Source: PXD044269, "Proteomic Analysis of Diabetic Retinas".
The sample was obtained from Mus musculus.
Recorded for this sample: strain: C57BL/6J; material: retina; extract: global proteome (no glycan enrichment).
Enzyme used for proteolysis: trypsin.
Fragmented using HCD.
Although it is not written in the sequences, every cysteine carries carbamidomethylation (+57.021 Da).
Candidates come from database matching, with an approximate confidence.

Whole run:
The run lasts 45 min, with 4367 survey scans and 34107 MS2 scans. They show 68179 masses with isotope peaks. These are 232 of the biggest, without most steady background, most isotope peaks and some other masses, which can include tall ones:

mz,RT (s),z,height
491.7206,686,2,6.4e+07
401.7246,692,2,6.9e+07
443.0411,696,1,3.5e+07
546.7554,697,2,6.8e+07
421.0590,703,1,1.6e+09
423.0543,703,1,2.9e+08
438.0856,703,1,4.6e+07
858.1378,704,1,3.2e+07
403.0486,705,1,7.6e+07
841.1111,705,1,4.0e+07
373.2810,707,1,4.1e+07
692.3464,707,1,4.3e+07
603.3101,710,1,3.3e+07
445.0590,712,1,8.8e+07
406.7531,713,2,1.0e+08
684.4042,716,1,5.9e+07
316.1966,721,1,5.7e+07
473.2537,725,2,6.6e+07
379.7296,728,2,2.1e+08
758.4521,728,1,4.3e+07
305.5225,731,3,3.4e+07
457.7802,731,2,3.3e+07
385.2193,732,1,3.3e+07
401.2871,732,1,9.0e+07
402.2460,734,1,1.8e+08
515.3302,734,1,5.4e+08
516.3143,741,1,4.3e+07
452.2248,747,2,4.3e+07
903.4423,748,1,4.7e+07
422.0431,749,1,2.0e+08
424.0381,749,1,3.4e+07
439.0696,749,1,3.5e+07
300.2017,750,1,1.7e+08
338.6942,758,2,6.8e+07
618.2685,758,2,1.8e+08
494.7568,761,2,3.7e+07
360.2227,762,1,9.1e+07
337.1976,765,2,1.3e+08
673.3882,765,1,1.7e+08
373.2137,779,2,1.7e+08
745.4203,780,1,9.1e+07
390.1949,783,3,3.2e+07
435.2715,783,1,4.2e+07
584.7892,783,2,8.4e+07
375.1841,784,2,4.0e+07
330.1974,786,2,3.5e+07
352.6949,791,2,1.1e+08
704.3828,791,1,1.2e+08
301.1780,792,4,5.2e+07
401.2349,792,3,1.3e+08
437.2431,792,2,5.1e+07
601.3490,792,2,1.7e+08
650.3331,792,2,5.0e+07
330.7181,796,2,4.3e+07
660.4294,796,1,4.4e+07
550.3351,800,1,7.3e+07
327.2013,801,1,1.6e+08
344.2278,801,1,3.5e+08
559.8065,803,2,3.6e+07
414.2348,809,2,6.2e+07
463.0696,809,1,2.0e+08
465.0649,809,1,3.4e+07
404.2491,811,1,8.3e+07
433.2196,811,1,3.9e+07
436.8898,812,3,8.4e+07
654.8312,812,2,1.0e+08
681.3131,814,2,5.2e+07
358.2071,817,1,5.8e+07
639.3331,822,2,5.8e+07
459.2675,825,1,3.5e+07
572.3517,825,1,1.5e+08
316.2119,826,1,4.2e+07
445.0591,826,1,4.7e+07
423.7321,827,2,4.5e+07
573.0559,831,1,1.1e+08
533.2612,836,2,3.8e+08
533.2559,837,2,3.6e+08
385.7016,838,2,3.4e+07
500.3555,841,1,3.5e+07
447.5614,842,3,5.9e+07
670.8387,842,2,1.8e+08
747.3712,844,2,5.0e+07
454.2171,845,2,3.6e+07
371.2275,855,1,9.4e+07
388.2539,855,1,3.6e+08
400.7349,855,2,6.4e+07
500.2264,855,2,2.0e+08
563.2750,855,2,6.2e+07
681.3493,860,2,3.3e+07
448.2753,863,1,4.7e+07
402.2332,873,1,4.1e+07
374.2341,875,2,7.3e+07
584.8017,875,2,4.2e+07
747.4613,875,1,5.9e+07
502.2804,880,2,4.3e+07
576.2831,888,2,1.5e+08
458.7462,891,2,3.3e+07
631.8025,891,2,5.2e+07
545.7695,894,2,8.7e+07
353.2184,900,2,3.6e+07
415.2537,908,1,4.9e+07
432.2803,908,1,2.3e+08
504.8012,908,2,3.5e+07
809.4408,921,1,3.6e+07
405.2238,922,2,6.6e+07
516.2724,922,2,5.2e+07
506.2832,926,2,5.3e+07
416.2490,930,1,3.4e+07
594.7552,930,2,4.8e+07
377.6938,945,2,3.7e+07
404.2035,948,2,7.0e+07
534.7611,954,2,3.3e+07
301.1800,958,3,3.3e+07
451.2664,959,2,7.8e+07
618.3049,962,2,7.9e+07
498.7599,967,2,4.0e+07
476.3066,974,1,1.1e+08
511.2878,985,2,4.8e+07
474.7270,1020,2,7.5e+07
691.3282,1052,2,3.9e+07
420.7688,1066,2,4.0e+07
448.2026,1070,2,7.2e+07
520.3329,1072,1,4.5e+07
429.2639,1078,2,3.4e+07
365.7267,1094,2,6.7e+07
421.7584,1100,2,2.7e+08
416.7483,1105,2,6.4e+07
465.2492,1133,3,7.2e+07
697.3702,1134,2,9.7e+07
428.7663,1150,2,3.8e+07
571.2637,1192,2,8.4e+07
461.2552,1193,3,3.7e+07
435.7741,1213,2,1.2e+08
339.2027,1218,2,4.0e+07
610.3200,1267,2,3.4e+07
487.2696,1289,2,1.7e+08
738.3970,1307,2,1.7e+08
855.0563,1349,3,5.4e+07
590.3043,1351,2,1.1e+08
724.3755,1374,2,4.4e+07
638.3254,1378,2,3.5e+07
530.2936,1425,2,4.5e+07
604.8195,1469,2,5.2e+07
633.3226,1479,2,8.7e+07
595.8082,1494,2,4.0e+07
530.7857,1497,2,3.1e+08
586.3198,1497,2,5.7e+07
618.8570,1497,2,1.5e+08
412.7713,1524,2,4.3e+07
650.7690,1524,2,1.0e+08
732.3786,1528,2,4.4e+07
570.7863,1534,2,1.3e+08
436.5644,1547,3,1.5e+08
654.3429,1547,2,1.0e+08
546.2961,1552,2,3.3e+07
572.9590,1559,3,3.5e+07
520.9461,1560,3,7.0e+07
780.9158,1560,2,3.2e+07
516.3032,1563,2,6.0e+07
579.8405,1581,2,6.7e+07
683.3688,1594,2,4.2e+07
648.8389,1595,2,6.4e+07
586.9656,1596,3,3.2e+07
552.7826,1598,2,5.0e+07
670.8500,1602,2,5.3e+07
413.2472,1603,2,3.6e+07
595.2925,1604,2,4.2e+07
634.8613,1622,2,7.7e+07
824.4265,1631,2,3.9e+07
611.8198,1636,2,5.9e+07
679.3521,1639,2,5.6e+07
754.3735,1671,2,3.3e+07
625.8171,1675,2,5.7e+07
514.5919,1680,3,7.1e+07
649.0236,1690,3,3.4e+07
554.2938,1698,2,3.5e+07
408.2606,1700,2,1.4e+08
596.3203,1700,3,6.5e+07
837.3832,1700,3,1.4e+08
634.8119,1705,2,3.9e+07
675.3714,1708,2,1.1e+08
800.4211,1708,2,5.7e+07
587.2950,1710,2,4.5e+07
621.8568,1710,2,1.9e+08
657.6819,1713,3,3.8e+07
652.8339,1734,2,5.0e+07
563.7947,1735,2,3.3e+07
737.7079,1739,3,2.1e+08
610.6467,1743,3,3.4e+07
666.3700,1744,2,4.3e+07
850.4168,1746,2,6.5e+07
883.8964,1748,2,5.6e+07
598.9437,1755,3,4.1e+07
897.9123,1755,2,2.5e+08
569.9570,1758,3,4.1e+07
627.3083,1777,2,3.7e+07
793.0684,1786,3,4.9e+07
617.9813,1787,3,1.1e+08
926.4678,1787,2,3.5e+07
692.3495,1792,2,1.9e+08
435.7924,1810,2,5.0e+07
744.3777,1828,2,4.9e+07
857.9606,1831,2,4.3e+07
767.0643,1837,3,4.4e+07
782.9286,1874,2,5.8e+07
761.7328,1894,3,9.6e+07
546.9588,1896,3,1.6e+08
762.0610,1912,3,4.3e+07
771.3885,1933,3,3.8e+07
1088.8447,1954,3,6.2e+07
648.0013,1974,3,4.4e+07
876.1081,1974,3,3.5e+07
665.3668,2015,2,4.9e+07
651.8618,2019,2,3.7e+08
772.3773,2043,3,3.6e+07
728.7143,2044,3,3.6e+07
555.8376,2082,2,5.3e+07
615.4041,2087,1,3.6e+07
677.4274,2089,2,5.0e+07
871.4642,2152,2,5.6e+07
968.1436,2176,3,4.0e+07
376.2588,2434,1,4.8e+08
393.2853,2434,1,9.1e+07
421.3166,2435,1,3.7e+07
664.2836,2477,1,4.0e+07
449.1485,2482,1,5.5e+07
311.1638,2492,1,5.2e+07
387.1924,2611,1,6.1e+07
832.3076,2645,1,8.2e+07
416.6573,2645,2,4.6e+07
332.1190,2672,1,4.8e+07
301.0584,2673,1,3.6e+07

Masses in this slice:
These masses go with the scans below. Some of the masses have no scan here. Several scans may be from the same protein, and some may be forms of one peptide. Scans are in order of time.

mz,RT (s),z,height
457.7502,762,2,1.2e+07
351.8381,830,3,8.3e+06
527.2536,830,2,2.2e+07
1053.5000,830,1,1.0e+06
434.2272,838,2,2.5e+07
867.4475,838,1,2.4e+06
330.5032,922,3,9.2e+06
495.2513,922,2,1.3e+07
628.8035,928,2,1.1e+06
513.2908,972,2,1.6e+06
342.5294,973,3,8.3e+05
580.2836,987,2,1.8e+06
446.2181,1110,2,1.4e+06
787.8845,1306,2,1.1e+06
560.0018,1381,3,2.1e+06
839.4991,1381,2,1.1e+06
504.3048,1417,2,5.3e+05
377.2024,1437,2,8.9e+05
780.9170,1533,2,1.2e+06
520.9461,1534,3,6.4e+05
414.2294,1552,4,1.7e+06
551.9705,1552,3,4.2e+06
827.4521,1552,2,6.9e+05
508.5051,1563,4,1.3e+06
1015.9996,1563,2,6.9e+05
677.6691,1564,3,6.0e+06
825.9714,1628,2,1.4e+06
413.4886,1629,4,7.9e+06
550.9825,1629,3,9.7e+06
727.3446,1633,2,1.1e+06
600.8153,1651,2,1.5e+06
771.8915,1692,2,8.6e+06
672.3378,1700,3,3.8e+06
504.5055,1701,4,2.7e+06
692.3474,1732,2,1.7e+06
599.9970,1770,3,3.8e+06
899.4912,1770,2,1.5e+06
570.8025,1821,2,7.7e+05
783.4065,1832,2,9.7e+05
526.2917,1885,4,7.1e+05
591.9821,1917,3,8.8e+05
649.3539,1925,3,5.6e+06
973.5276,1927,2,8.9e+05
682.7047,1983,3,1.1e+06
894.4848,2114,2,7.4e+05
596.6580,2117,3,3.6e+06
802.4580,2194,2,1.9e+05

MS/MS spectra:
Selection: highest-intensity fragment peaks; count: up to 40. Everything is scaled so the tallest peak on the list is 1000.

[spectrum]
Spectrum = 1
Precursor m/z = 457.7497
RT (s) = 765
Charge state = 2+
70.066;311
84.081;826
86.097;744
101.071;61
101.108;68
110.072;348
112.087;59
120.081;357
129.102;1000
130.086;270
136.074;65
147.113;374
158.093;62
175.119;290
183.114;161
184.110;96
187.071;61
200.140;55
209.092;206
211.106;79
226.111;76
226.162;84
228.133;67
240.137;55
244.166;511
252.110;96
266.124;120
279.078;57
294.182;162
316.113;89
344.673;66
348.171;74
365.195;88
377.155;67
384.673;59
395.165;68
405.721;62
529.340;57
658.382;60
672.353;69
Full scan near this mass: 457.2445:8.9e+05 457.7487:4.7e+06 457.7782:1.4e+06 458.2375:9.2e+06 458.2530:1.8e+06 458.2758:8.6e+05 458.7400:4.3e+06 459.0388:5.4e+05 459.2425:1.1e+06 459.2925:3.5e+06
Likeliest peptide: NKADELPK
Estimated probability: 0.90
From: Rod cGMP-specific 3',5'-cyclic phosphodiesterase subunit alpha (Pde6a, P27664)
Annotation: immonium P = 70.066, immonium K-NH3 = 84.081, immonium L/I = 86.097, immonium K = 101.108, y1-H2O = 129.102, y1-NH3 = 130.086, y1 = 147.113, y2 = 244.166, ADE internal = 316.113, y6 = 672.353

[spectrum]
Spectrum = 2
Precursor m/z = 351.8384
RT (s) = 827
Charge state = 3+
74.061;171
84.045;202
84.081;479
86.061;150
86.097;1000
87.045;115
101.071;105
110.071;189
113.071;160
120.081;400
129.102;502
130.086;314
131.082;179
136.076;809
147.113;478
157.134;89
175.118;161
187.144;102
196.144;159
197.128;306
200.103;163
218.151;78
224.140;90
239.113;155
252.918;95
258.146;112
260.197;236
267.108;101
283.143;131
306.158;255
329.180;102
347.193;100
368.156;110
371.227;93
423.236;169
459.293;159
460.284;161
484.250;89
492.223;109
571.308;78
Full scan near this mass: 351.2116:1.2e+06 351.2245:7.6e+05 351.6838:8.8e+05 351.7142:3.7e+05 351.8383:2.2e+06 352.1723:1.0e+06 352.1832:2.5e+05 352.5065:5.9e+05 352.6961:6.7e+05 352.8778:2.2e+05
Likeliest peptide: GTYFTHEAK
Estimated probability: 0.99
From: Cell adhesion molecule 1 (Cadm1, Q8R5M8)
Annotation: y1(2+) = 74.061, immonium E-H2O = 84.045, immonium K-NH3 = 84.081, immonium H = 110.071, immonium F = 120.081, y1-H2O = 129.102, y1-NH3 = 130.086, a2 = 131.082, immonium Y = 136.076, y1 = 147.113, y2 = 218.151, y3-H2O = 329.180, y3 = 347.193, THE internal = 368.156, y4 = 484.250

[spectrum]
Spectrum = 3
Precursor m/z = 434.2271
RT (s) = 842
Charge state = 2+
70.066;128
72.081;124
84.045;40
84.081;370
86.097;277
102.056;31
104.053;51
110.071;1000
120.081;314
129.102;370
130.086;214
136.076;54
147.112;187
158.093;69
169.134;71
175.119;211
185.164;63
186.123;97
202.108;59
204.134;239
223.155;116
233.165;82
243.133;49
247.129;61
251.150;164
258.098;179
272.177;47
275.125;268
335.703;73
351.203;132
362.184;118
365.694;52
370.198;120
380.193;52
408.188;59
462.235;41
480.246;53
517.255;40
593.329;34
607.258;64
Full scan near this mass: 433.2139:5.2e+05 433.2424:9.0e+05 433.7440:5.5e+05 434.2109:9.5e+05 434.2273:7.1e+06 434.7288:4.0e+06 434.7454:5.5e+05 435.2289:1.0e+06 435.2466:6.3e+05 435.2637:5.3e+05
Likeliest peptide: HHLEFGK
Estimated probability: 0.99
From: Rod cGMP-specific 3',5'-cyclic phosphodiesterase subunit alpha (Pde6a, P27664) (or a close relative)
Annotation: immonium E-H2O = 84.045, immonium K-NH3 = 84.081, immonium L/I = 86.097, immonium E = 102.056, immonium H = 110.071, immonium F = 120.081, y1-H2O = 129.102, y1-NH3 = 130.086, y1 = 147.112, y2-H2O = 186.123, y2 = 204.134, HL-CO internal = 223.155, LE internal = 243.133, a2 = 247.129, HL internal = 251.150, b2 = 275.125, y3 = 351.203, HLE-H2O internal = 362.184, y6(2+) = 365.694, b3-H2O = 370.198, HLE internal = 380.193, y4-H2O = 462.235, y4 = 480.246, b4 = 517.255, y5 = 593.329

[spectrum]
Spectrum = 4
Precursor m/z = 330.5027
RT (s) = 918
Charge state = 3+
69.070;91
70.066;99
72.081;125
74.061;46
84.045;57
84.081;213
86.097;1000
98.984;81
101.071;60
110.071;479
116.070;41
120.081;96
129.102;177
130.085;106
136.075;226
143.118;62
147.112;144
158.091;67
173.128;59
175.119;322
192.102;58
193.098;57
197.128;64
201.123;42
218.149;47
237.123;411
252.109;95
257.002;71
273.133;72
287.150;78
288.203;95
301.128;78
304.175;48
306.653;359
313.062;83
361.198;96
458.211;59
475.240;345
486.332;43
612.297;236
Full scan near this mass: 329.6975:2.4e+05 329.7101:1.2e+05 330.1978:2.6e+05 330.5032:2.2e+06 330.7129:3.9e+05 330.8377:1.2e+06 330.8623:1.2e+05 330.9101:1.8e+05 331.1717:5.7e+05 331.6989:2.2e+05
Likeliest peptide: ITYHNWR
Estimated probability: 0.98
From: Rod cGMP-specific 3',5'-cyclic phosphodiesterase subunit alpha (Pde6a, P27664) (or a close relative)
Annotation: immonium T = 74.061, immonium L/I = 86.097, immonium H = 110.071, immonium Y = 136.075, y1-NH3 = 158.091, y1 = 175.119, b2-H2O = 197.128, HN internal = 252.109, YH-CO internal = 273.133, YH internal = 301.128, y4(2+) = 306.653, y2 = 361.198, y3-NH3 = 458.211, y3 = 475.240, y4 = 612.297

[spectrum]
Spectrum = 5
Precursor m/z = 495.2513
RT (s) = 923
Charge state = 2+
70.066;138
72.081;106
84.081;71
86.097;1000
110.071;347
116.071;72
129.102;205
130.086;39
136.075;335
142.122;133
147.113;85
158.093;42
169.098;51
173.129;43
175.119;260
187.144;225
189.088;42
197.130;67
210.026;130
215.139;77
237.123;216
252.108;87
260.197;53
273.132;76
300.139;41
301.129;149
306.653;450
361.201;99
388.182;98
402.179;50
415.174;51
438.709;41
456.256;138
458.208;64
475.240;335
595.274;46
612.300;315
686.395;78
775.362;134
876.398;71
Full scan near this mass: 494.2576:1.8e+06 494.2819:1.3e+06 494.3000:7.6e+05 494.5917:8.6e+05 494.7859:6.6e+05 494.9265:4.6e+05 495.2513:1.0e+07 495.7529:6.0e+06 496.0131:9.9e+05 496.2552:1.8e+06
The same neutral mass as scan 4, in a different charge state and at about the same time. Recurring here: scan 4's y1, y2, y3, y4 and y4(2+).
Likeliest peptide: ITYHNWR
Estimated probability: 0.99
From: Rod cGMP-specific 3',5'-cyclic phosphodiesterase subunit alpha (Pde6a, P27664) (or a close relative)
Annotation: immonium L/I = 86.097, immonium H = 110.071, immonium Y = 136.075, y1-NH3 = 158.093, y1 = 175.119, a2 = 187.144, b2-H2O = 197.130, b2 = 215.139, HN internal = 252.108, YH-CO internal = 273.132, YH internal = 301.129, y4(2+) = 306.653, y2 = 361.201, y5(2+) = 388.182, TYH internal = 402.179, YHN internal = 415.174, y6(2+) = 438.709, y3 = 475.240, y4-NH3 = 595.274, y4 = 612.300, y5 = 775.362

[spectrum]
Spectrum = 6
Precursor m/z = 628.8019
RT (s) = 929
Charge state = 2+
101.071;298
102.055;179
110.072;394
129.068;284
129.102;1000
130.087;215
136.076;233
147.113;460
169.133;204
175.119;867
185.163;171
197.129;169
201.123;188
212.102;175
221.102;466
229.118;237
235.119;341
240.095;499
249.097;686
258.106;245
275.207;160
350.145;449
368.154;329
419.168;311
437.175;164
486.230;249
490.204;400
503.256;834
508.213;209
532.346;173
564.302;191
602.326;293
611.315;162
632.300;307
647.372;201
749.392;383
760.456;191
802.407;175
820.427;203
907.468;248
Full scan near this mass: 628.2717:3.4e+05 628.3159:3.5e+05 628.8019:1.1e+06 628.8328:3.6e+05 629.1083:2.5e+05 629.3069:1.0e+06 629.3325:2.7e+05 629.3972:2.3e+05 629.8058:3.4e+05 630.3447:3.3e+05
Likeliest peptide: [-17.0265]-QHTSAFVPSSGR
Estimated probability: 0.99
From: Probable E3 ubiquitin-protein ligase HERC4 (Herc4, Q6PAV2)
Annotation: immonium Q = 101.071, immonium H = 110.072, VP-CO internal = 169.133, y1 = 175.119, VP internal = 197.129, a2 = 221.102, b2 = 249.097, b3 = 350.145, b4-H2O = 419.168, b4 = 437.175, y5-NH3 = 486.230, b5-H2O = 490.204, y5 = 503.256, b5 = 508.213, y6 = 602.326, y7 = 749.392, y8 = 820.427, y9 = 907.468

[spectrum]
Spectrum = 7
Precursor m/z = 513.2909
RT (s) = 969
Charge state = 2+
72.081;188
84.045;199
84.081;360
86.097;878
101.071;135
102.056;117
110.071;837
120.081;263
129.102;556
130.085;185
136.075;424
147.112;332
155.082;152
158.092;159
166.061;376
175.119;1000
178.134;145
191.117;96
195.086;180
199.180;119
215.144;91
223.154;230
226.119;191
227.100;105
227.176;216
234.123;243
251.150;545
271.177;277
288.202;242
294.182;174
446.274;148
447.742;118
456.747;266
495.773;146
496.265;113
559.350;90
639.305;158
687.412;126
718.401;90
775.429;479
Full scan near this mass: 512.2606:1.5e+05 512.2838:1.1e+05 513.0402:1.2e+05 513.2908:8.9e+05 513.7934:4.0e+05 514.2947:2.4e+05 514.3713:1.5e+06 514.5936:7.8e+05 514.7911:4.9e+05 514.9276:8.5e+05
Likeliest peptide: LHGTSILER
Estimated probability: 0.98
From: Cone cGMP-specific 3',5'-cyclic phosphodiesterase subunit alpha' (Pde6c, Q91ZQ1)
Annotation: immonium E-H2O = 84.045, immonium L/I = 86.097, immonium E = 102.056, immonium H = 110.071, y1-NH3 = 158.092, y1 = 175.119, HG internal = 195.086, IL-CO internal = 199.180, a2 = 223.154, IL internal = 227.176, b2 = 251.150, y8-H2O(2+) = 447.742, y8(2+) = 456.747, y6 = 718.401, y7 = 775.429

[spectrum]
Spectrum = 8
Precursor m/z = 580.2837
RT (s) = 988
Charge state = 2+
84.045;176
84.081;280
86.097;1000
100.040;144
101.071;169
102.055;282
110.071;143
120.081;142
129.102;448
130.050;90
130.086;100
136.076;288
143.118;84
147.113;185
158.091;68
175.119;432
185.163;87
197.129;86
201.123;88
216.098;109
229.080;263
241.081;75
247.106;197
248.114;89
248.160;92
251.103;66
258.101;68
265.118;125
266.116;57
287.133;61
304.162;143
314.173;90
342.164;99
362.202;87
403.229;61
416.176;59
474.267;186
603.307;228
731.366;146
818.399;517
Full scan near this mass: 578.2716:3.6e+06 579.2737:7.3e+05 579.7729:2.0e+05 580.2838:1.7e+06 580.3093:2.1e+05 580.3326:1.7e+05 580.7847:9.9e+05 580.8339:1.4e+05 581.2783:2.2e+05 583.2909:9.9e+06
Likeliest peptide: [+42.0106]-GEISQEAVER
Estimated probability: 0.99
From: Cone cGMP-specific 3',5'-cyclic phosphodiesterase subunit alpha' (Pde6c, Q91ZQ1)
Annotation: immonium E-H2O = 84.045, immonium L/I = 86.097, b1 = 100.040, immonium Q = 101.071, immonium E = 102.055, y1-NH3 = 158.091, y1 = 175.119, IS internal = 201.123, SQ internal = 216.098, b2 = 229.080, y2-NH3 = 287.133, y2 = 304.162, a3 = 314.173, b3 = 342.164, y3 = 403.229, SQEA internal = 416.176, y4 = 474.267, y5 = 603.307, y6 = 731.366, y7 = 818.399

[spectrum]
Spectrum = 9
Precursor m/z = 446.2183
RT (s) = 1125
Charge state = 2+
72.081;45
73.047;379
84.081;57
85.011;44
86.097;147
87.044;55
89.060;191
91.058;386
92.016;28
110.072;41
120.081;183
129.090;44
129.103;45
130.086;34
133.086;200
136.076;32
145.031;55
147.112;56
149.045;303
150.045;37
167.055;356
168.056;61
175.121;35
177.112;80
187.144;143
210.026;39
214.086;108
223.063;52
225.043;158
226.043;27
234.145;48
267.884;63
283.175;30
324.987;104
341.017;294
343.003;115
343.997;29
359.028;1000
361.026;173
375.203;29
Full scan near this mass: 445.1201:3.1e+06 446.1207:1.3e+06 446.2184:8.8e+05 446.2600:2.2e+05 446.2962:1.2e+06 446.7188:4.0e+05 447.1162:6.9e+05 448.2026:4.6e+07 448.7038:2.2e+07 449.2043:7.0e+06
Likeliest peptide: FM[+15.9949]YSLSK
Estimated probability: 0.90
From: Rod cGMP-specific 3',5'-cyclic phosphodiesterase subunit alpha (Pde6a, P27664)
Annotation: immonium K-NH3 = 84.081, immonium L/I = 86.097, immonium F = 120.081, y1-H2O = 129.103, y1-NH3 = 130.086, immonium Y = 136.076, y1 = 147.112, y2 = 234.145

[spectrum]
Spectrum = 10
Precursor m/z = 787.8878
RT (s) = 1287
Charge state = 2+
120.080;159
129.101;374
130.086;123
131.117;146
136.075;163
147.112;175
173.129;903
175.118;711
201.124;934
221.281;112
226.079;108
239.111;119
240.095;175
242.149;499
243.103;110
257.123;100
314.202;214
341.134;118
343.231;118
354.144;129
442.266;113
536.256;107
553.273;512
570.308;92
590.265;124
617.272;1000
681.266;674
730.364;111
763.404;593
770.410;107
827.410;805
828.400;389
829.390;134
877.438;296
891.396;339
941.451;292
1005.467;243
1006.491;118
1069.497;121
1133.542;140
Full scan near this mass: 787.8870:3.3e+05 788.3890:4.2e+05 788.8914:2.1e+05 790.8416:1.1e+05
Likeliest peptide: TVLQQNPIPM[+15.9949]M[+15.9949]DR
Estimated probability: 0.99
From: Rod cGMP-specific 3',5'-cyclic phosphodiesterase subunit alpha (Pde6a, P27664)
Annotation: a2 = 173.129, y1 = 175.118, b2 = 201.124, LQ internal = 242.149, QQ internal = 257.123, b3 = 314.202, b4 = 442.266, y5-CH4SO = 617.272, y5 = 681.266, b7-H2O = 763.404, y7-CH4SO = 827.410, y7 = 891.396, y8-CH4SO = 941.451, y8 = 1005.467

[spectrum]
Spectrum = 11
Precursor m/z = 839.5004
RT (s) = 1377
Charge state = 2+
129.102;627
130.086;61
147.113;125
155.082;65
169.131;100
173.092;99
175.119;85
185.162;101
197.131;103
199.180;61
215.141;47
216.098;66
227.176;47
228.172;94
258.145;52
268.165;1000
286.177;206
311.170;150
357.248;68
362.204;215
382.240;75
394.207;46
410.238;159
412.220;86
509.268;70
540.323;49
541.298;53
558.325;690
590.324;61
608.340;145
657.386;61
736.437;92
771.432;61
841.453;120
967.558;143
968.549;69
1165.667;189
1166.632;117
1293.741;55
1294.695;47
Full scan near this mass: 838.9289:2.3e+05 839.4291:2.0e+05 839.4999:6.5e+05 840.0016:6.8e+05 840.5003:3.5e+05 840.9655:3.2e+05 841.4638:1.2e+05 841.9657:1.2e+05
Likeliest peptide: ATLVKPTPVNVPVSQK
Estimated probability: 0.99
From: Programmed cell death 6-interacting protein (Pdcd6ip, Q9WU78)
Annotation: y1-H2O = 129.102, y1-NH3 = 130.086, y1 = 147.113, b2-H2O = 155.082, b2 = 173.092, TL internal = 215.141, SQ internal = 216.098, VK internal = 228.172, y2-NH3 = 258.145, b3-H2O = 268.165, b3 = 286.177, PVN internal = 311.170, y3 = 362.204, PVNV internal = 410.238, TPVN internal = 412.220, PTPVN internal = 509.268, y5-NH3 = 541.298, y5 = 558.325, PTPVNV internal = 608.340, y6 = 657.386, y7 = 771.432, y9 = 967.558, y11 = 1165.667, y12 = 1293.741

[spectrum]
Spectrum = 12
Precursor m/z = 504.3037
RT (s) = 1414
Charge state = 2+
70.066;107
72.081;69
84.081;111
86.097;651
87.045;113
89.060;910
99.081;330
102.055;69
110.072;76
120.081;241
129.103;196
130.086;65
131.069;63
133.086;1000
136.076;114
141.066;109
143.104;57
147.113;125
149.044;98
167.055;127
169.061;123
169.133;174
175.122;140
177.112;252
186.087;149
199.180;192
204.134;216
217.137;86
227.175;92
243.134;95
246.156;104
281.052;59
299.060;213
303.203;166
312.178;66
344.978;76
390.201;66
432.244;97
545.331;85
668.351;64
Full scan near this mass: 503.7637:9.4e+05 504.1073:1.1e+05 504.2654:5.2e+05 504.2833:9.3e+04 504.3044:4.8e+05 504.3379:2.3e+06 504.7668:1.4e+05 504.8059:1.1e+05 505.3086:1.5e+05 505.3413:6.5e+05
Likeliest peptide: ILLNIEHR
Estimated probability: 0.99
From: Serine/threonine-protein kinase mTOR (Mtor, Q9JLN9)
Annotation: immonium L/I = 86.097, immonium E = 102.055, immonium H = 110.072, y1 = 175.122, a2 = 199.180, b2 = 227.175, y2 = 312.178, y5 = 668.351

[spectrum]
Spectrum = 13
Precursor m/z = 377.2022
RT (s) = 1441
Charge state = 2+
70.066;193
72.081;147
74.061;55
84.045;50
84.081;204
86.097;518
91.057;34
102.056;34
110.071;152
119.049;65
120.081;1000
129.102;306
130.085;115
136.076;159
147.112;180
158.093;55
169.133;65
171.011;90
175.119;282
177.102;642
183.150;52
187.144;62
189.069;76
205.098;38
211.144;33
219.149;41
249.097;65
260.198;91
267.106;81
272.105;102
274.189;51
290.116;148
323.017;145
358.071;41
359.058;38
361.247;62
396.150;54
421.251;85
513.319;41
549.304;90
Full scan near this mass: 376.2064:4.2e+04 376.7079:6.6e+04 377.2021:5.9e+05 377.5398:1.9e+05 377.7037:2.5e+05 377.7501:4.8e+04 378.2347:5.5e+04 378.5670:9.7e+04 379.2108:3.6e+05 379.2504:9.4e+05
Likeliest peptide: GFGMTLK
Estimated probability: 0.95
From: Cap-specific mRNA (nucleoside-2'-O-)-methyltransferase 1 (Cmtr1, Q9DBC3)
Annotation: immonium T = 74.061, immonium K-NH3 = 84.081, immonium L/I = 86.097, immonium F = 120.081, y1-H2O = 129.102, y1-NH3 = 130.085, y1 = 147.112, a2 = 177.102, GM internal = 189.069, b2 = 205.098, y2 = 260.198, GMT-H2O internal = 272.105, GMT internal = 290.116, y3 = 361.247, y5 = 549.304

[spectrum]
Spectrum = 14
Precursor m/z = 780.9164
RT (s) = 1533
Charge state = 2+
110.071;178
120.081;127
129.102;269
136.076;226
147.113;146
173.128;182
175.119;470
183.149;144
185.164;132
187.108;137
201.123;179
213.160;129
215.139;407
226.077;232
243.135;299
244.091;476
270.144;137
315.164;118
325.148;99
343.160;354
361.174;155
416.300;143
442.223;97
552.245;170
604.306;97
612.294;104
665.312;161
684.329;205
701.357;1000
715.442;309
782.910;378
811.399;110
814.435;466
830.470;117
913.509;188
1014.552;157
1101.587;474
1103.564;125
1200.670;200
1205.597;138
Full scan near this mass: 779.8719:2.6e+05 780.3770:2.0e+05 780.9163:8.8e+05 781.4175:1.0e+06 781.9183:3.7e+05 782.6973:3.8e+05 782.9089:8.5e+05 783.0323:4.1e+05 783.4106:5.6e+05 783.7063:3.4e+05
Likeliest peptide: SSSVVSTVLPGPSSTR
Estimated probability: 0.99
From: SEC24 homolog B, COPII coat complex component (Sec24b, Q80ZX0)
Annotation: TV-CO internal = 173.128, y1 = 175.119, VL-CO internal = 185.164, SV internal = 187.108, TV internal = 201.123, VL internal = 213.160, b3-H2O = 244.091, b4-H2O = 343.160, b4 = 361.174, b5-H2O = 442.223, y6 = 604.306, y7-NH3 = 684.329, y7 = 701.357, y8 = 814.435, y9 = 913.509, b11 = 1014.552, y11 = 1101.587, y12 = 1200.670

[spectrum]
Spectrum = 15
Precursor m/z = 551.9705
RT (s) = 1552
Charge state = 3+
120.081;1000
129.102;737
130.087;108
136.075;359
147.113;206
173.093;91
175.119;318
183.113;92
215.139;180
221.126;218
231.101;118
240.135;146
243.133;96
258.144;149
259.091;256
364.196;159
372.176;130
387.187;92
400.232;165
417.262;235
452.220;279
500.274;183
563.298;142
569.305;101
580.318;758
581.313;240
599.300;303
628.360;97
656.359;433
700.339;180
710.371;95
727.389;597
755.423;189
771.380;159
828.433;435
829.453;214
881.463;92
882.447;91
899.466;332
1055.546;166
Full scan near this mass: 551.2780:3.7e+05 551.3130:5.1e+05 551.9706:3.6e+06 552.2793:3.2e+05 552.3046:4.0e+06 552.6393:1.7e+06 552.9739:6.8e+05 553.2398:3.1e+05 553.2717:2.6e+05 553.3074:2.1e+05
Likeliest peptide: KEEIVGVATFYNRK
Estimated probability: 0.99
From: Rod cGMP-specific 3',5'-cyclic phosphodiesterase subunit alpha (Pde6a, P27664) (or a close relative)
Annotation: immonium F = 120.081, y1-H2O = 129.102, y1-NH3 = 130.087, immonium Y = 136.075, y1 = 147.113, AT internal = 173.093, EI-CO internal = 215.139, b2-H2O = 240.135, EI internal = 243.133, b2 = 258.144, EE internal = 259.091, y5(2+) = 364.196, EEI internal = 372.176, b3 = 387.187, y3-NH3 = 400.232, y3 = 417.262, b4 = 500.274, y4-NH3 = 563.298, y10-NH3(2+) = 569.305, y4 = 580.318, a6 = 628.360, b6 = 656.359, y5-NH3 = 710.371, y5 = 727.389, b7 = 755.423, y6 = 828.433, y7-H2O = 881.463, y7-NH3 = 882.447, y7 = 899.466, y9 = 1055.546

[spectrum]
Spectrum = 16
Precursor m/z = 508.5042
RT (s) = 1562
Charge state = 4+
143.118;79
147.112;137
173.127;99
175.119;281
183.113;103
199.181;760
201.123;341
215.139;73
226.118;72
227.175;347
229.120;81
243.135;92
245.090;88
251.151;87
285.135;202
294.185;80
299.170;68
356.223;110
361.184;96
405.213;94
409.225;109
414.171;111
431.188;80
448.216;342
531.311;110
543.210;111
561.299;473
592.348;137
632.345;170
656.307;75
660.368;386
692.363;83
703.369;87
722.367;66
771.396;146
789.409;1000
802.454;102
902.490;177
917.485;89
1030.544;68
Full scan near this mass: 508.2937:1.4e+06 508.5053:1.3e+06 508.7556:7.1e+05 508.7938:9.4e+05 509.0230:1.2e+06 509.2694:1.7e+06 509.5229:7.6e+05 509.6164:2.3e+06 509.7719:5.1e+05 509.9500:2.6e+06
Likeliest peptide: FHEEITPM[+15.9949]LDGITNNRK
Estimated probability: 0.90
From: Rod cGMP-specific 3',5'-cyclic phosphodiesterase subunit alpha (Pde6a, P27664)
Annotation: y1 = 147.112, b2 = 285.135, y14(4+) = 405.213, b3 = 414.171, b4 = 543.210, y5 = 632.345, b5 = 656.307, y7 = 802.454, y8 = 917.485, y9 = 1030.544

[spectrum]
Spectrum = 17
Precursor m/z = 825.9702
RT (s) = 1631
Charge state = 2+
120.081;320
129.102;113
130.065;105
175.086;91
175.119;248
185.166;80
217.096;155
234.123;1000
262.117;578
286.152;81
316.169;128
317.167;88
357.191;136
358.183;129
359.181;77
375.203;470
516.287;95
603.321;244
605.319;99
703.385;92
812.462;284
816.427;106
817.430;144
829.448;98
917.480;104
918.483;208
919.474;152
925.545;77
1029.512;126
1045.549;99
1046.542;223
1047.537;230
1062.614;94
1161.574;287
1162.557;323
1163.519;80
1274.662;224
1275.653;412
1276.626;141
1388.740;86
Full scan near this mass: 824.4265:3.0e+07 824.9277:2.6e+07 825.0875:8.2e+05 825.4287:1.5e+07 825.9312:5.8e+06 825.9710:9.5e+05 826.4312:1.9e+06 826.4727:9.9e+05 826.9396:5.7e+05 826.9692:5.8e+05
Likeliest peptide: VVDKFHIPQEALVR
Estimated probability: 0.90
From: Rod cGMP-specific 3',5'-cyclic phosphodiesterase subunit alpha (Pde6a, P27664)
Annotation: immonium F = 120.081, y1 = 175.119, y7 = 812.462, y8 = 925.545, y9 = 1062.614

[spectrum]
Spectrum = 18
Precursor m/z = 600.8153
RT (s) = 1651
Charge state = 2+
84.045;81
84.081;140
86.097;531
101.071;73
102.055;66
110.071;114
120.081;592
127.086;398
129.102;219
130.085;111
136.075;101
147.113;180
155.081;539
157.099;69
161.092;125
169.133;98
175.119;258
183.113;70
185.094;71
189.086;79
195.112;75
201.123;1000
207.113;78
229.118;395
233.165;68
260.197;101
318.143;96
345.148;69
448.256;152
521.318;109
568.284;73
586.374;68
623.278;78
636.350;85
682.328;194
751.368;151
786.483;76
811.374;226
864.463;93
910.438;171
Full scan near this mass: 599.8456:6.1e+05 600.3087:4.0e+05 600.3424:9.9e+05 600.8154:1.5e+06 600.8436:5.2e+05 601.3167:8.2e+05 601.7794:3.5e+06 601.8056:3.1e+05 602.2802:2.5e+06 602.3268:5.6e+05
Likeliest peptide: GPVDETGWVIK
Estimated probability: 0.90
From: Cone cGMP-specific 3',5'-cyclic phosphodiesterase subunit alpha' (Pde6c, Q91ZQ1)
Annotation: immonium E-H2O = 84.045, immonium K-NH3 = 84.081, immonium L/I = 86.097, immonium E = 102.055, a2 = 127.086, y1-H2O = 129.102, y1-NH3 = 130.085, y1 = 147.113, b2 = 155.081, y2 = 260.197

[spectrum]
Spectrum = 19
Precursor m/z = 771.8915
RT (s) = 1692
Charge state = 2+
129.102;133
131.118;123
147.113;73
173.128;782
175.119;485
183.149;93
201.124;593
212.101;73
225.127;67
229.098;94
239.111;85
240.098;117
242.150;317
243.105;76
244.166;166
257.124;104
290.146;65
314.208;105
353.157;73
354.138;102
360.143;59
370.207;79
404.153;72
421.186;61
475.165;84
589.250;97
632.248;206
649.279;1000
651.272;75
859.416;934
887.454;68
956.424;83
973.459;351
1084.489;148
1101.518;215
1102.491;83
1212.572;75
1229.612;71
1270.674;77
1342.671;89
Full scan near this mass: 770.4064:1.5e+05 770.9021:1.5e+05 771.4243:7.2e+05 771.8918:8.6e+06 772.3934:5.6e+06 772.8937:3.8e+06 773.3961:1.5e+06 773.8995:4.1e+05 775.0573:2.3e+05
Against scan 10, the neutral mass is about 31.99 Da lighter. The peaks in common include that scan's b2, b3 and y1. Shifted by that mass: scan 10's y5 to 649.279, y7 to 859.416, y8 to 973.459.
Likeliest peptide: TVLQQNPIPMMDR
Estimated probability: 0.99
From: Rod cGMP-specific 3',5'-cyclic phosphodiesterase subunit alpha (Pde6a, P27664)
Annotation: a2 = 173.128, y1 = 175.119, b2 = 201.124, NP internal = 212.101, PM internal = 229.098, LQ internal = 242.150, QQ internal = 257.124, y2 = 290.146, b3 = 314.208, PMM internal = 360.143, LQQ internal = 370.207, y3 = 421.186, PMMD internal = 475.165, y5-NH3 = 632.248, y5 = 649.279, y7 = 859.416, y8-NH3 = 956.424, y8 = 973.459, y9-NH3 = 1084.489, y9 = 1101.518, y11 = 1342.671

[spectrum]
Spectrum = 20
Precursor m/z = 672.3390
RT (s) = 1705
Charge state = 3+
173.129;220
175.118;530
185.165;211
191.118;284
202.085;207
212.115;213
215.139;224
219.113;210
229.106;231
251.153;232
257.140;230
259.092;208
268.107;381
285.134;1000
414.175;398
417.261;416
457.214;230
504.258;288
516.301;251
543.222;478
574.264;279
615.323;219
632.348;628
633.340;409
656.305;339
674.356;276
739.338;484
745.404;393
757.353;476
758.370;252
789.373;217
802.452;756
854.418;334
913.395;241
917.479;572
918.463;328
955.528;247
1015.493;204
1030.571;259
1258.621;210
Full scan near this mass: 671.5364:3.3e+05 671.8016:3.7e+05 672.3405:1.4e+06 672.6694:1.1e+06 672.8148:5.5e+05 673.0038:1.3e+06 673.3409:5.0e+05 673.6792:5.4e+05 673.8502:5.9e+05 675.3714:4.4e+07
Compared with scan 16, this peptide measures about 15.99 Da lighter. The peaks in common include scan 16's b2, b3, b4, b5, y5, y7 and y8.
Likeliest peptide: FHEEITPMLDGITNNRK
Estimated probability: 0.99
From: Rod cGMP-specific 3',5'-cyclic phosphodiesterase subunit alpha (Pde6a, P27664)
Annotation: IT internal = 215.139, a2 = 257.140, EE internal = 259.092, b2 = 285.134, b3 = 414.175, y3 = 417.261, PMLD internal = 457.214, b4 = 543.222, y5-NH3 = 615.323, y5 = 632.348, b5 = 656.305, b6-H2O = 739.338, b6 = 757.353, y7 = 802.452, b7 = 854.418, y8 = 917.479, y9 = 1030.571

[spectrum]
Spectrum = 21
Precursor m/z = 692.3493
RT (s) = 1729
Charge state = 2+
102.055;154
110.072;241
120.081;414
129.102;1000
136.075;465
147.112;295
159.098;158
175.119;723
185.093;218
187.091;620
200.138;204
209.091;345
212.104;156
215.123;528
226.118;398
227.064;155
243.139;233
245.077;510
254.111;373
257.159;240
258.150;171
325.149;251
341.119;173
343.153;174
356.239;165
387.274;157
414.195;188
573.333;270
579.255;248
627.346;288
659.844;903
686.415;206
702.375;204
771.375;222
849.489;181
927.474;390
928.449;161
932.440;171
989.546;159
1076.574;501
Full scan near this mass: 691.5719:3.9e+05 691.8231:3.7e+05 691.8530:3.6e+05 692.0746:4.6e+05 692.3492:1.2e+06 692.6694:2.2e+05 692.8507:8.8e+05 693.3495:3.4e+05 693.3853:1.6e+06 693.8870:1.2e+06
Likeliest peptide: EDIVGVATFYNR
Estimated probability: 0.90
From: Cone cGMP-specific 3',5'-cyclic phosphodiesterase subunit alpha' (Pde6c, Q91ZQ1)
Annotation: a1 = 102.055, immonium F = 120.081, immonium Y = 136.075, y1 = 175.119, b2-H2O = 227.064, b2 = 245.077, y6 = 771.375, y8 = 927.474

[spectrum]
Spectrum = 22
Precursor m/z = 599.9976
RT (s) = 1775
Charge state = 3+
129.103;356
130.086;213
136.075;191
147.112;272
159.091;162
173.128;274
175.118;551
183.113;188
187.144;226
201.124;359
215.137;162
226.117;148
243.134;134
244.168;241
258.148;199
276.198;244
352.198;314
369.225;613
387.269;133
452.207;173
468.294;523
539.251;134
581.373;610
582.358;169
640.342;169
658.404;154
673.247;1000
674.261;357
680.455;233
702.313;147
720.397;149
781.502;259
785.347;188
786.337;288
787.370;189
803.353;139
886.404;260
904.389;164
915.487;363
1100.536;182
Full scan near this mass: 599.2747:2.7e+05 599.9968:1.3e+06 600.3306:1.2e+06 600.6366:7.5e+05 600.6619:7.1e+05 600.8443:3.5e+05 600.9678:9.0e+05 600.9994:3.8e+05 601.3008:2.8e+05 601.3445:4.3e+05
Likeliest peptide: PPQESYTTITVLVPPR
Estimated probability: 0.99
From: Cell adhesion molecule 1 (Cadm1, Q8R5M8)
Annotation: immonium Y = 136.075, TV-CO internal = 173.128, y1 = 175.118, TV-H2O internal = 183.113, TI-CO internal = 187.144, TV internal = 201.124, TI internal = 215.137, PQ internal = 226.117, y3-NH3 = 352.198, y3 = 369.225, b4 = 452.207, y4 = 468.294, b5 = 539.251, y5 = 581.373, y6 = 680.455, b6 = 702.313, y7 = 781.502, b7-H2O = 785.347, b7-NH3 = 786.337, b7 = 803.353, b8-H2O = 886.404, b8 = 904.389, b10-H2O = 1100.536

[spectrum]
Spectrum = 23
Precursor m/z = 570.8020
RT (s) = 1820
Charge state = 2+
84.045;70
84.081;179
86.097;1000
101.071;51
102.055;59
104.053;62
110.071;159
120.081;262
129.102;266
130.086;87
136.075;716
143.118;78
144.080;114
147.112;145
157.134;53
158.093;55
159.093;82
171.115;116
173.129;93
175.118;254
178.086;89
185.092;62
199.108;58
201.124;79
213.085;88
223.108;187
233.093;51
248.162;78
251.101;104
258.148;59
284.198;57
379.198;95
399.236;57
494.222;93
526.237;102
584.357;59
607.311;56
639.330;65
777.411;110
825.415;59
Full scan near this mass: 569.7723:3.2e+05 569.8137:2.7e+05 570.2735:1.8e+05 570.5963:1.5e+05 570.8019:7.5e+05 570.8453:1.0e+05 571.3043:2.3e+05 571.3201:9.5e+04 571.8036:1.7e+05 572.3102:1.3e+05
Likeliest peptide: YSIGLLDMTK
Estimated probability: 0.99
From: Cone cGMP-specific 3',5'-cyclic phosphodiesterase subunit alpha' (Pde6c, Q91ZQ1)
Annotation: immonium K-NH3 = 84.081, immonium L/I = 86.097, immonium M = 104.053, y1-H2O = 129.102, y1-NH3 = 130.086, immonium Y = 136.075, y1 = 147.112, SI-CO internal = 173.129, SI internal = 201.124, a2 = 223.108, b2-H2O = 233.093, y2 = 248.162, b2 = 251.101, y3 = 379.198, y4 = 494.222, y5 = 607.311, y7 = 777.411

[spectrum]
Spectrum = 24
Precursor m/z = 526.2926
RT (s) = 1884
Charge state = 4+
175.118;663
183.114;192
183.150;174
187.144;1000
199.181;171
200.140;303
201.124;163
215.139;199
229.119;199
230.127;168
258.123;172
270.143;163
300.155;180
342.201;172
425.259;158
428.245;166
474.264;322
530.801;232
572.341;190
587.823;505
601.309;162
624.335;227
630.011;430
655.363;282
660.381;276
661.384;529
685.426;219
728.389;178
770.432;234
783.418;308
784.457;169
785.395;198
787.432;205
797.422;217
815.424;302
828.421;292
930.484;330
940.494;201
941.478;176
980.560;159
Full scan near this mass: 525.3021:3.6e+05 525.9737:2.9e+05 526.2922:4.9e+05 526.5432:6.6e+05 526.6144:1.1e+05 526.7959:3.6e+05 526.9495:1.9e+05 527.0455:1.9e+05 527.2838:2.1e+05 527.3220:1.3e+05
Likeliest peptide: TLLRDESLNIFQNLNRR
Estimated probability: 0.90
From: Rod cGMP-specific 3',5'-cyclic phosphodiesterase subunit alpha (Pde6a, P27664)
Annotation: y1 = 175.118, SL-H2O internal = 183.114, a2 = 187.144, SL internal = 201.124, b2 = 215.139, y7(2+) = 474.264, y8(2+) = 530.801, y9(2+) = 587.823, y15(3+) = 630.011, y5-NH3 = 655.363, b6 = 728.389, y6-NH3 = 783.418, a7 = 787.432, b7-H2O = 797.422, b7 = 815.424, y7-NH3 = 930.484

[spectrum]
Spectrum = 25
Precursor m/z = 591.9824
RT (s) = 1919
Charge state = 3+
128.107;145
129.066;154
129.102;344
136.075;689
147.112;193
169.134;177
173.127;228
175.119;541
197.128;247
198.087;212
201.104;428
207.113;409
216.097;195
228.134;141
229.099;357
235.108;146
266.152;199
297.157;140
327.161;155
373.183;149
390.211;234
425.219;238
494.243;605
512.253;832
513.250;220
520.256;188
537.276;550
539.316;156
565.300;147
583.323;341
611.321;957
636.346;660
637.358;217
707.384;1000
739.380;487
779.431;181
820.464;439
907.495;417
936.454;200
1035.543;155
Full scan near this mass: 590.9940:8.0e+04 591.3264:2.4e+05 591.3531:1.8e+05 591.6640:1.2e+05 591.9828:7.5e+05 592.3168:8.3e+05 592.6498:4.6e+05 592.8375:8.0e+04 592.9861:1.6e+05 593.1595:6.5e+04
Likeliest peptide: M[+15.9949]VPVS[-18.0106]VQQSLAVFSQR
Estimated probability: 0.60
From: Programmed cell death 6-interacting protein (Pdcd6ip, Q9WU78), if the peptide is right
Annotation: VP-CO internal = 169.134, y1 = 175.119, VP internal = 197.128, QS-H2O internal = 198.087, FS-CO internal = 207.113, QS internal = 216.097, VQ internal = 228.134, b2-H2O = 229.099, FS internal = 235.108, PVS[-18.0106] internal = 266.152, S[-18.0106]VQ internal = 297.157, y3-NH3 = 373.183, y3 = 390.211, b4-H2O = 425.219, b5-H2O = 494.243, b5 = 512.253, y4-NH3 = 520.256, y4 = 537.276, a6 = 583.323, b6 = 611.321, y5 = 636.346, y6 = 707.384, b7 = 739.380, y7 = 820.464, y8 = 907.495, b9-H2O = 936.454

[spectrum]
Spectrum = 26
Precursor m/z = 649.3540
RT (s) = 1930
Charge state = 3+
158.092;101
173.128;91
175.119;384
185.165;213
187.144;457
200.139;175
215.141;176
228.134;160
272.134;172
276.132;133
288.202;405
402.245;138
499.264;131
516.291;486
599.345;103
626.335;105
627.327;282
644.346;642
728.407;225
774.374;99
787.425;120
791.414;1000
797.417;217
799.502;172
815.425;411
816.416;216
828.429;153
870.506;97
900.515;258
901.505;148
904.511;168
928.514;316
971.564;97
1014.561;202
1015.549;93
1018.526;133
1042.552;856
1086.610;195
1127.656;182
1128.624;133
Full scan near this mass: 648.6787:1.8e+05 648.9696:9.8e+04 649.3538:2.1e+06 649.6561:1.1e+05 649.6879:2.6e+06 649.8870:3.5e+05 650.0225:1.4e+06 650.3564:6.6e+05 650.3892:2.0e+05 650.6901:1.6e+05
Against scan 24, the neutral mass is about 156.10 Da lighter. Recurring here: scan 24's b2, b7 and y1.
Likeliest peptide: TLLRDESLNIFQNLNR
Estimated probability: 0.99
From: Rod cGMP-specific 3',5'-cyclic phosphodiesterase subunit alpha (Pde6a, P27664)
Annotation: y1-NH3 = 158.092, y1 = 175.119, a2 = 187.144, LN-CO internal = 200.139, b2 = 215.141, LN internal = 228.134, y2-NH3 = 272.134, FQ internal = 276.132, y3 = 402.245, y4-NH3 = 499.264, y4 = 516.291, b5 = 599.345, y5-NH3 = 627.327, y5 = 644.346, b6 = 728.407, y6-NH3 = 774.374, a7 = 787.425, y6 = 791.414, b7-H2O = 797.417, b7 = 815.425, a8 = 900.515, y7 = 904.511, b8 = 928.514, a9 = 1014.561, y8 = 1018.526, b9 = 1042.552

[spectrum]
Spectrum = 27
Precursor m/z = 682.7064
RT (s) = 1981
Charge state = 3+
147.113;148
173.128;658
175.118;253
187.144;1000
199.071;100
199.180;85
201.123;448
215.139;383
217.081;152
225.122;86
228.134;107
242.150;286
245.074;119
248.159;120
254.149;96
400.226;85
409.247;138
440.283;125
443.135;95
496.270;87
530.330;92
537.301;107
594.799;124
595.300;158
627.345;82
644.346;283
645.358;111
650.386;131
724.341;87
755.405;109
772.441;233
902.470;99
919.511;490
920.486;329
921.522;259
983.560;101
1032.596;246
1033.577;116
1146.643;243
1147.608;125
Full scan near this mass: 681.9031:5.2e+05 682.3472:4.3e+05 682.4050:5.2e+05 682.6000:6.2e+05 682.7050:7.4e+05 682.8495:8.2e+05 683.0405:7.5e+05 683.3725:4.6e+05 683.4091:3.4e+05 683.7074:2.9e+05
Likeliest peptide: TLLQDESLNIFQNLNKR
Estimated probability: 0.90
From: Cone cGMP-specific 3',5'-cyclic phosphodiesterase subunit alpha' (Pde6c, Q91ZQ1)
Annotation: y1 = 175.118, a2 = 187.144, b2 = 215.139, y3-NH3 = 400.226, y6 = 772.441, y7 = 919.511, y8 = 1032.596, y9 = 1146.643

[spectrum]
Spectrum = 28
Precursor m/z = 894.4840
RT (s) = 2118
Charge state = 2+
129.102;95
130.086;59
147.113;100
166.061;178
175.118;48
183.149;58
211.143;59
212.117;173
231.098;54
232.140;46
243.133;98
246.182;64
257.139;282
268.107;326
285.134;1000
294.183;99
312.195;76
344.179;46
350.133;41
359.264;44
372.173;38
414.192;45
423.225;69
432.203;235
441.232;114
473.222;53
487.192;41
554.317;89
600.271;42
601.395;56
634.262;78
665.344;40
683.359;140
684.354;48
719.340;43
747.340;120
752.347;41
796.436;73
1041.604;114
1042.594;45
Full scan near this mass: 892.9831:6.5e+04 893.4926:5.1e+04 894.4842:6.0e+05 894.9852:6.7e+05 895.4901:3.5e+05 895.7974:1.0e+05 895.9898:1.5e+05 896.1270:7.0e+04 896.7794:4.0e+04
Likeliest peptide: FHFSDLPLTELELVK
Estimated probability: 0.99
From: Rod cGMP-specific 3',5'-cyclic phosphodiesterase subunit alpha (Pde6a, P27664)
Annotation: y1-H2O = 129.102, y1-NH3 = 130.086, y1 = 147.113, LP-CO internal = 183.149, LP internal = 211.143, TE internal = 231.098, EL internal = 243.133, y2 = 246.182, a2 = 257.139, b2 = 285.134, LTE internal = 344.179, FSD internal = 350.133, y3 = 359.264, ELE internal = 372.173, b3-H2O = 414.192, b3 = 432.203, PLTE internal = 441.232, TELE internal = 473.222, HFSD internal = 487.192, PLTEL internal = 554.317, y5 = 601.395, b5 = 634.262, PLTELE internal = 683.359, b6 = 747.340, y9 = 1041.604

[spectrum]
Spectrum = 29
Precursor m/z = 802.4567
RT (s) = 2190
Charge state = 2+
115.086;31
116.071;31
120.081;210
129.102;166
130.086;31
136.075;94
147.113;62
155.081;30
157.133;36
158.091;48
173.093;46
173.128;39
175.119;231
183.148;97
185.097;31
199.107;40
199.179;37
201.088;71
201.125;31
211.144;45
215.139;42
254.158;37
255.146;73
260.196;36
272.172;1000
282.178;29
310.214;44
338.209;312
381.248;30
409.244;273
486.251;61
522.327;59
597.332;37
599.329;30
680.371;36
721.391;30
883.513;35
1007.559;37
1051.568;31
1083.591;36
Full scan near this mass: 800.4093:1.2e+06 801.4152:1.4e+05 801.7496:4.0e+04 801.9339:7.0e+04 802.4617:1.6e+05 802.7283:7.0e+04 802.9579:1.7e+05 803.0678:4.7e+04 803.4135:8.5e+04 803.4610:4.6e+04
Likeliest peptide: [-17.0265]-QLLAILKEDLPDPR
Estimated probability: 0.90
From: Cone cGMP-specific 3',5'-cyclic phosphodiesterase subunit alpha' (Pde6c, Q91ZQ1)
Annotation: y1-NH3 = 158.091, y1 = 175.119, LP-CO internal = 183.148, LP internal = 211.144, y2-NH3 = 255.146, y2 = 272.172, a3 = 310.214, b3 = 338.209, a4 = 381.248, b4 = 409.244, b5 = 522.327, y5 = 597.332, b9 = 1007.559

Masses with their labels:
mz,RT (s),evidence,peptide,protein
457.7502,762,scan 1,NKADELPK,Pde6a
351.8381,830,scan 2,GTYFTHEAK,Cadm1
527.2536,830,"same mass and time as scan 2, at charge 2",GTYFTHEAK,Cadm1
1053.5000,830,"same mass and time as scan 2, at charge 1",GTYFTHEAK,Cadm1
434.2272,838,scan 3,HHLEFGK,Pde6a (or a close relative)
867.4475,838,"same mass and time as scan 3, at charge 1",HHLEFGK,Pde6a (or a close relative)
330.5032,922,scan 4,ITYHNWR,Pde6a (or a close relative)
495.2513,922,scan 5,ITYHNWR,Pde6a (or a close relative)
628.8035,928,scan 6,[-17.0265]-QHTSAFVPSSGR,Herc4
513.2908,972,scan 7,LHGTSILER,Pde6c
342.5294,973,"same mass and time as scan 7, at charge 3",LHGTSILER,Pde6c
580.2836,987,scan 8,[+42.0106]-GEISQEAVER,Pde6c
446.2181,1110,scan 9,FM[+15.9949]YSLSK,Pde6a
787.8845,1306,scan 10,TVLQQNPIPM[+15.9949]M[+15.9949]DR,Pde6a
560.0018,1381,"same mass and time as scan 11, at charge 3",ATLVKPTPVNVPVSQK,Pdcd6ip
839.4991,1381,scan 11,ATLVKPTPVNVPVSQK,Pdcd6ip
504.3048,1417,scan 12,ILLNIEHR,Mtor
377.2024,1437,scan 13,GFGMTLK,Cmtr1
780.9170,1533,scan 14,SSSVVSTVLPGPSSTR,Sec24b
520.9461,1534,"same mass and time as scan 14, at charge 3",SSSVVSTVLPGPSSTR,Sec24b
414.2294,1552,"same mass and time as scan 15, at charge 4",KEEIVGVATFYNRK,Pde6a (or a close relative)
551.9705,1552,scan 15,KEEIVGVATFYNRK,Pde6a (or a close relative)
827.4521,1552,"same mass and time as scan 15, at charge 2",KEEIVGVATFYNRK,Pde6a (or a close relative)
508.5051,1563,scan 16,FHEEITPM[+15.9949]LDGITNNRK,Pde6a
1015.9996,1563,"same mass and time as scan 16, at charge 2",FHEEITPM[+15.9949]LDGITNNRK,Pde6a
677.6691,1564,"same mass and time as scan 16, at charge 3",FHEEITPM[+15.9949]LDGITNNRK,Pde6a
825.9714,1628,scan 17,VVDKFHIPQEALVR,Pde6a
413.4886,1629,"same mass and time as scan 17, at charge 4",VVDKFHIPQEALVR,Pde6a
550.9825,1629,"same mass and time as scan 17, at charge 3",VVDKFHIPQEALVR,Pde6a
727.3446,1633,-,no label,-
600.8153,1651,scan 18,GPVDETGWVIK,Pde6c
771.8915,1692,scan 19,TVLQQNPIPMMDR,Pde6a
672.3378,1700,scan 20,FHEEITPMLDGITNNRK,Pde6a
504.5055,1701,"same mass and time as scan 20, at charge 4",FHEEITPMLDGITNNRK,Pde6a
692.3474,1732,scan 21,EDIVGVATFYNR,Pde6c
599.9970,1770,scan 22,PPQESYTTITVLVPPR,Cadm1
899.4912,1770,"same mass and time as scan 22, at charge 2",PPQESYTTITVLVPPR,Cadm1
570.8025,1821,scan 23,YSIGLLDMTK,Pde6c
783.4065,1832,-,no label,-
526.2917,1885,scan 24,TLLRDESLNIFQNLNRR,Pde6a
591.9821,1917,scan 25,M[+15.9949]VPVS[-18.0106]VQQSLAVFSQR (uncertain),"Pdcd6ip, if the peptide is right"
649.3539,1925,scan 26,TLLRDESLNIFQNLNR,Pde6a
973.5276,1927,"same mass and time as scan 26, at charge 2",TLLRDESLNIFQNLNR,Pde6a
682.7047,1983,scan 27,TLLQDESLNIFQNLNKR,Pde6c
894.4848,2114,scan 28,FHFSDLPLTELELVK,Pde6a
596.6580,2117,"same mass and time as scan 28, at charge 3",FHFSDLPLTELELVK,Pde6a
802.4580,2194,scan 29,[-17.0265]-QLLAILKEDLPDPR,Pde6c

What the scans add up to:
- Scans 1, 3, 4, 5, 9, 10, 15, 16, 17, 19, 20, 24, 26 and 28: 11 peptides of Rod cGMP-specific 3',5'-cyclic phosphodiesterase subunit alpha (Pde6a, P27664). These scans cover residues 394-407, 506-520, 531-551, 556-562, 630-653, 751-771 and 791-807 of its 859 residues. 3 of the peptides could also come from a close relative.
- Scans 2 and 22: 2 peptides of Cell adhesion molecule 1 (Cadm1, Q8R5M8). These scans cover residues 133-148 and 418-426 of its 456 residues.
- Scans 7, 8, 18, 21, 23, 27 and 29: 7 peptides of Cone cGMP-specific 3',5'-cyclic phosphodiesterase subunit alpha' (Pde6c, Q91ZQ1). These scans cover residues 2-11, 277-286, 375-385, 397-408, 489-502, 624-632 and 640-656 of its 861 residues.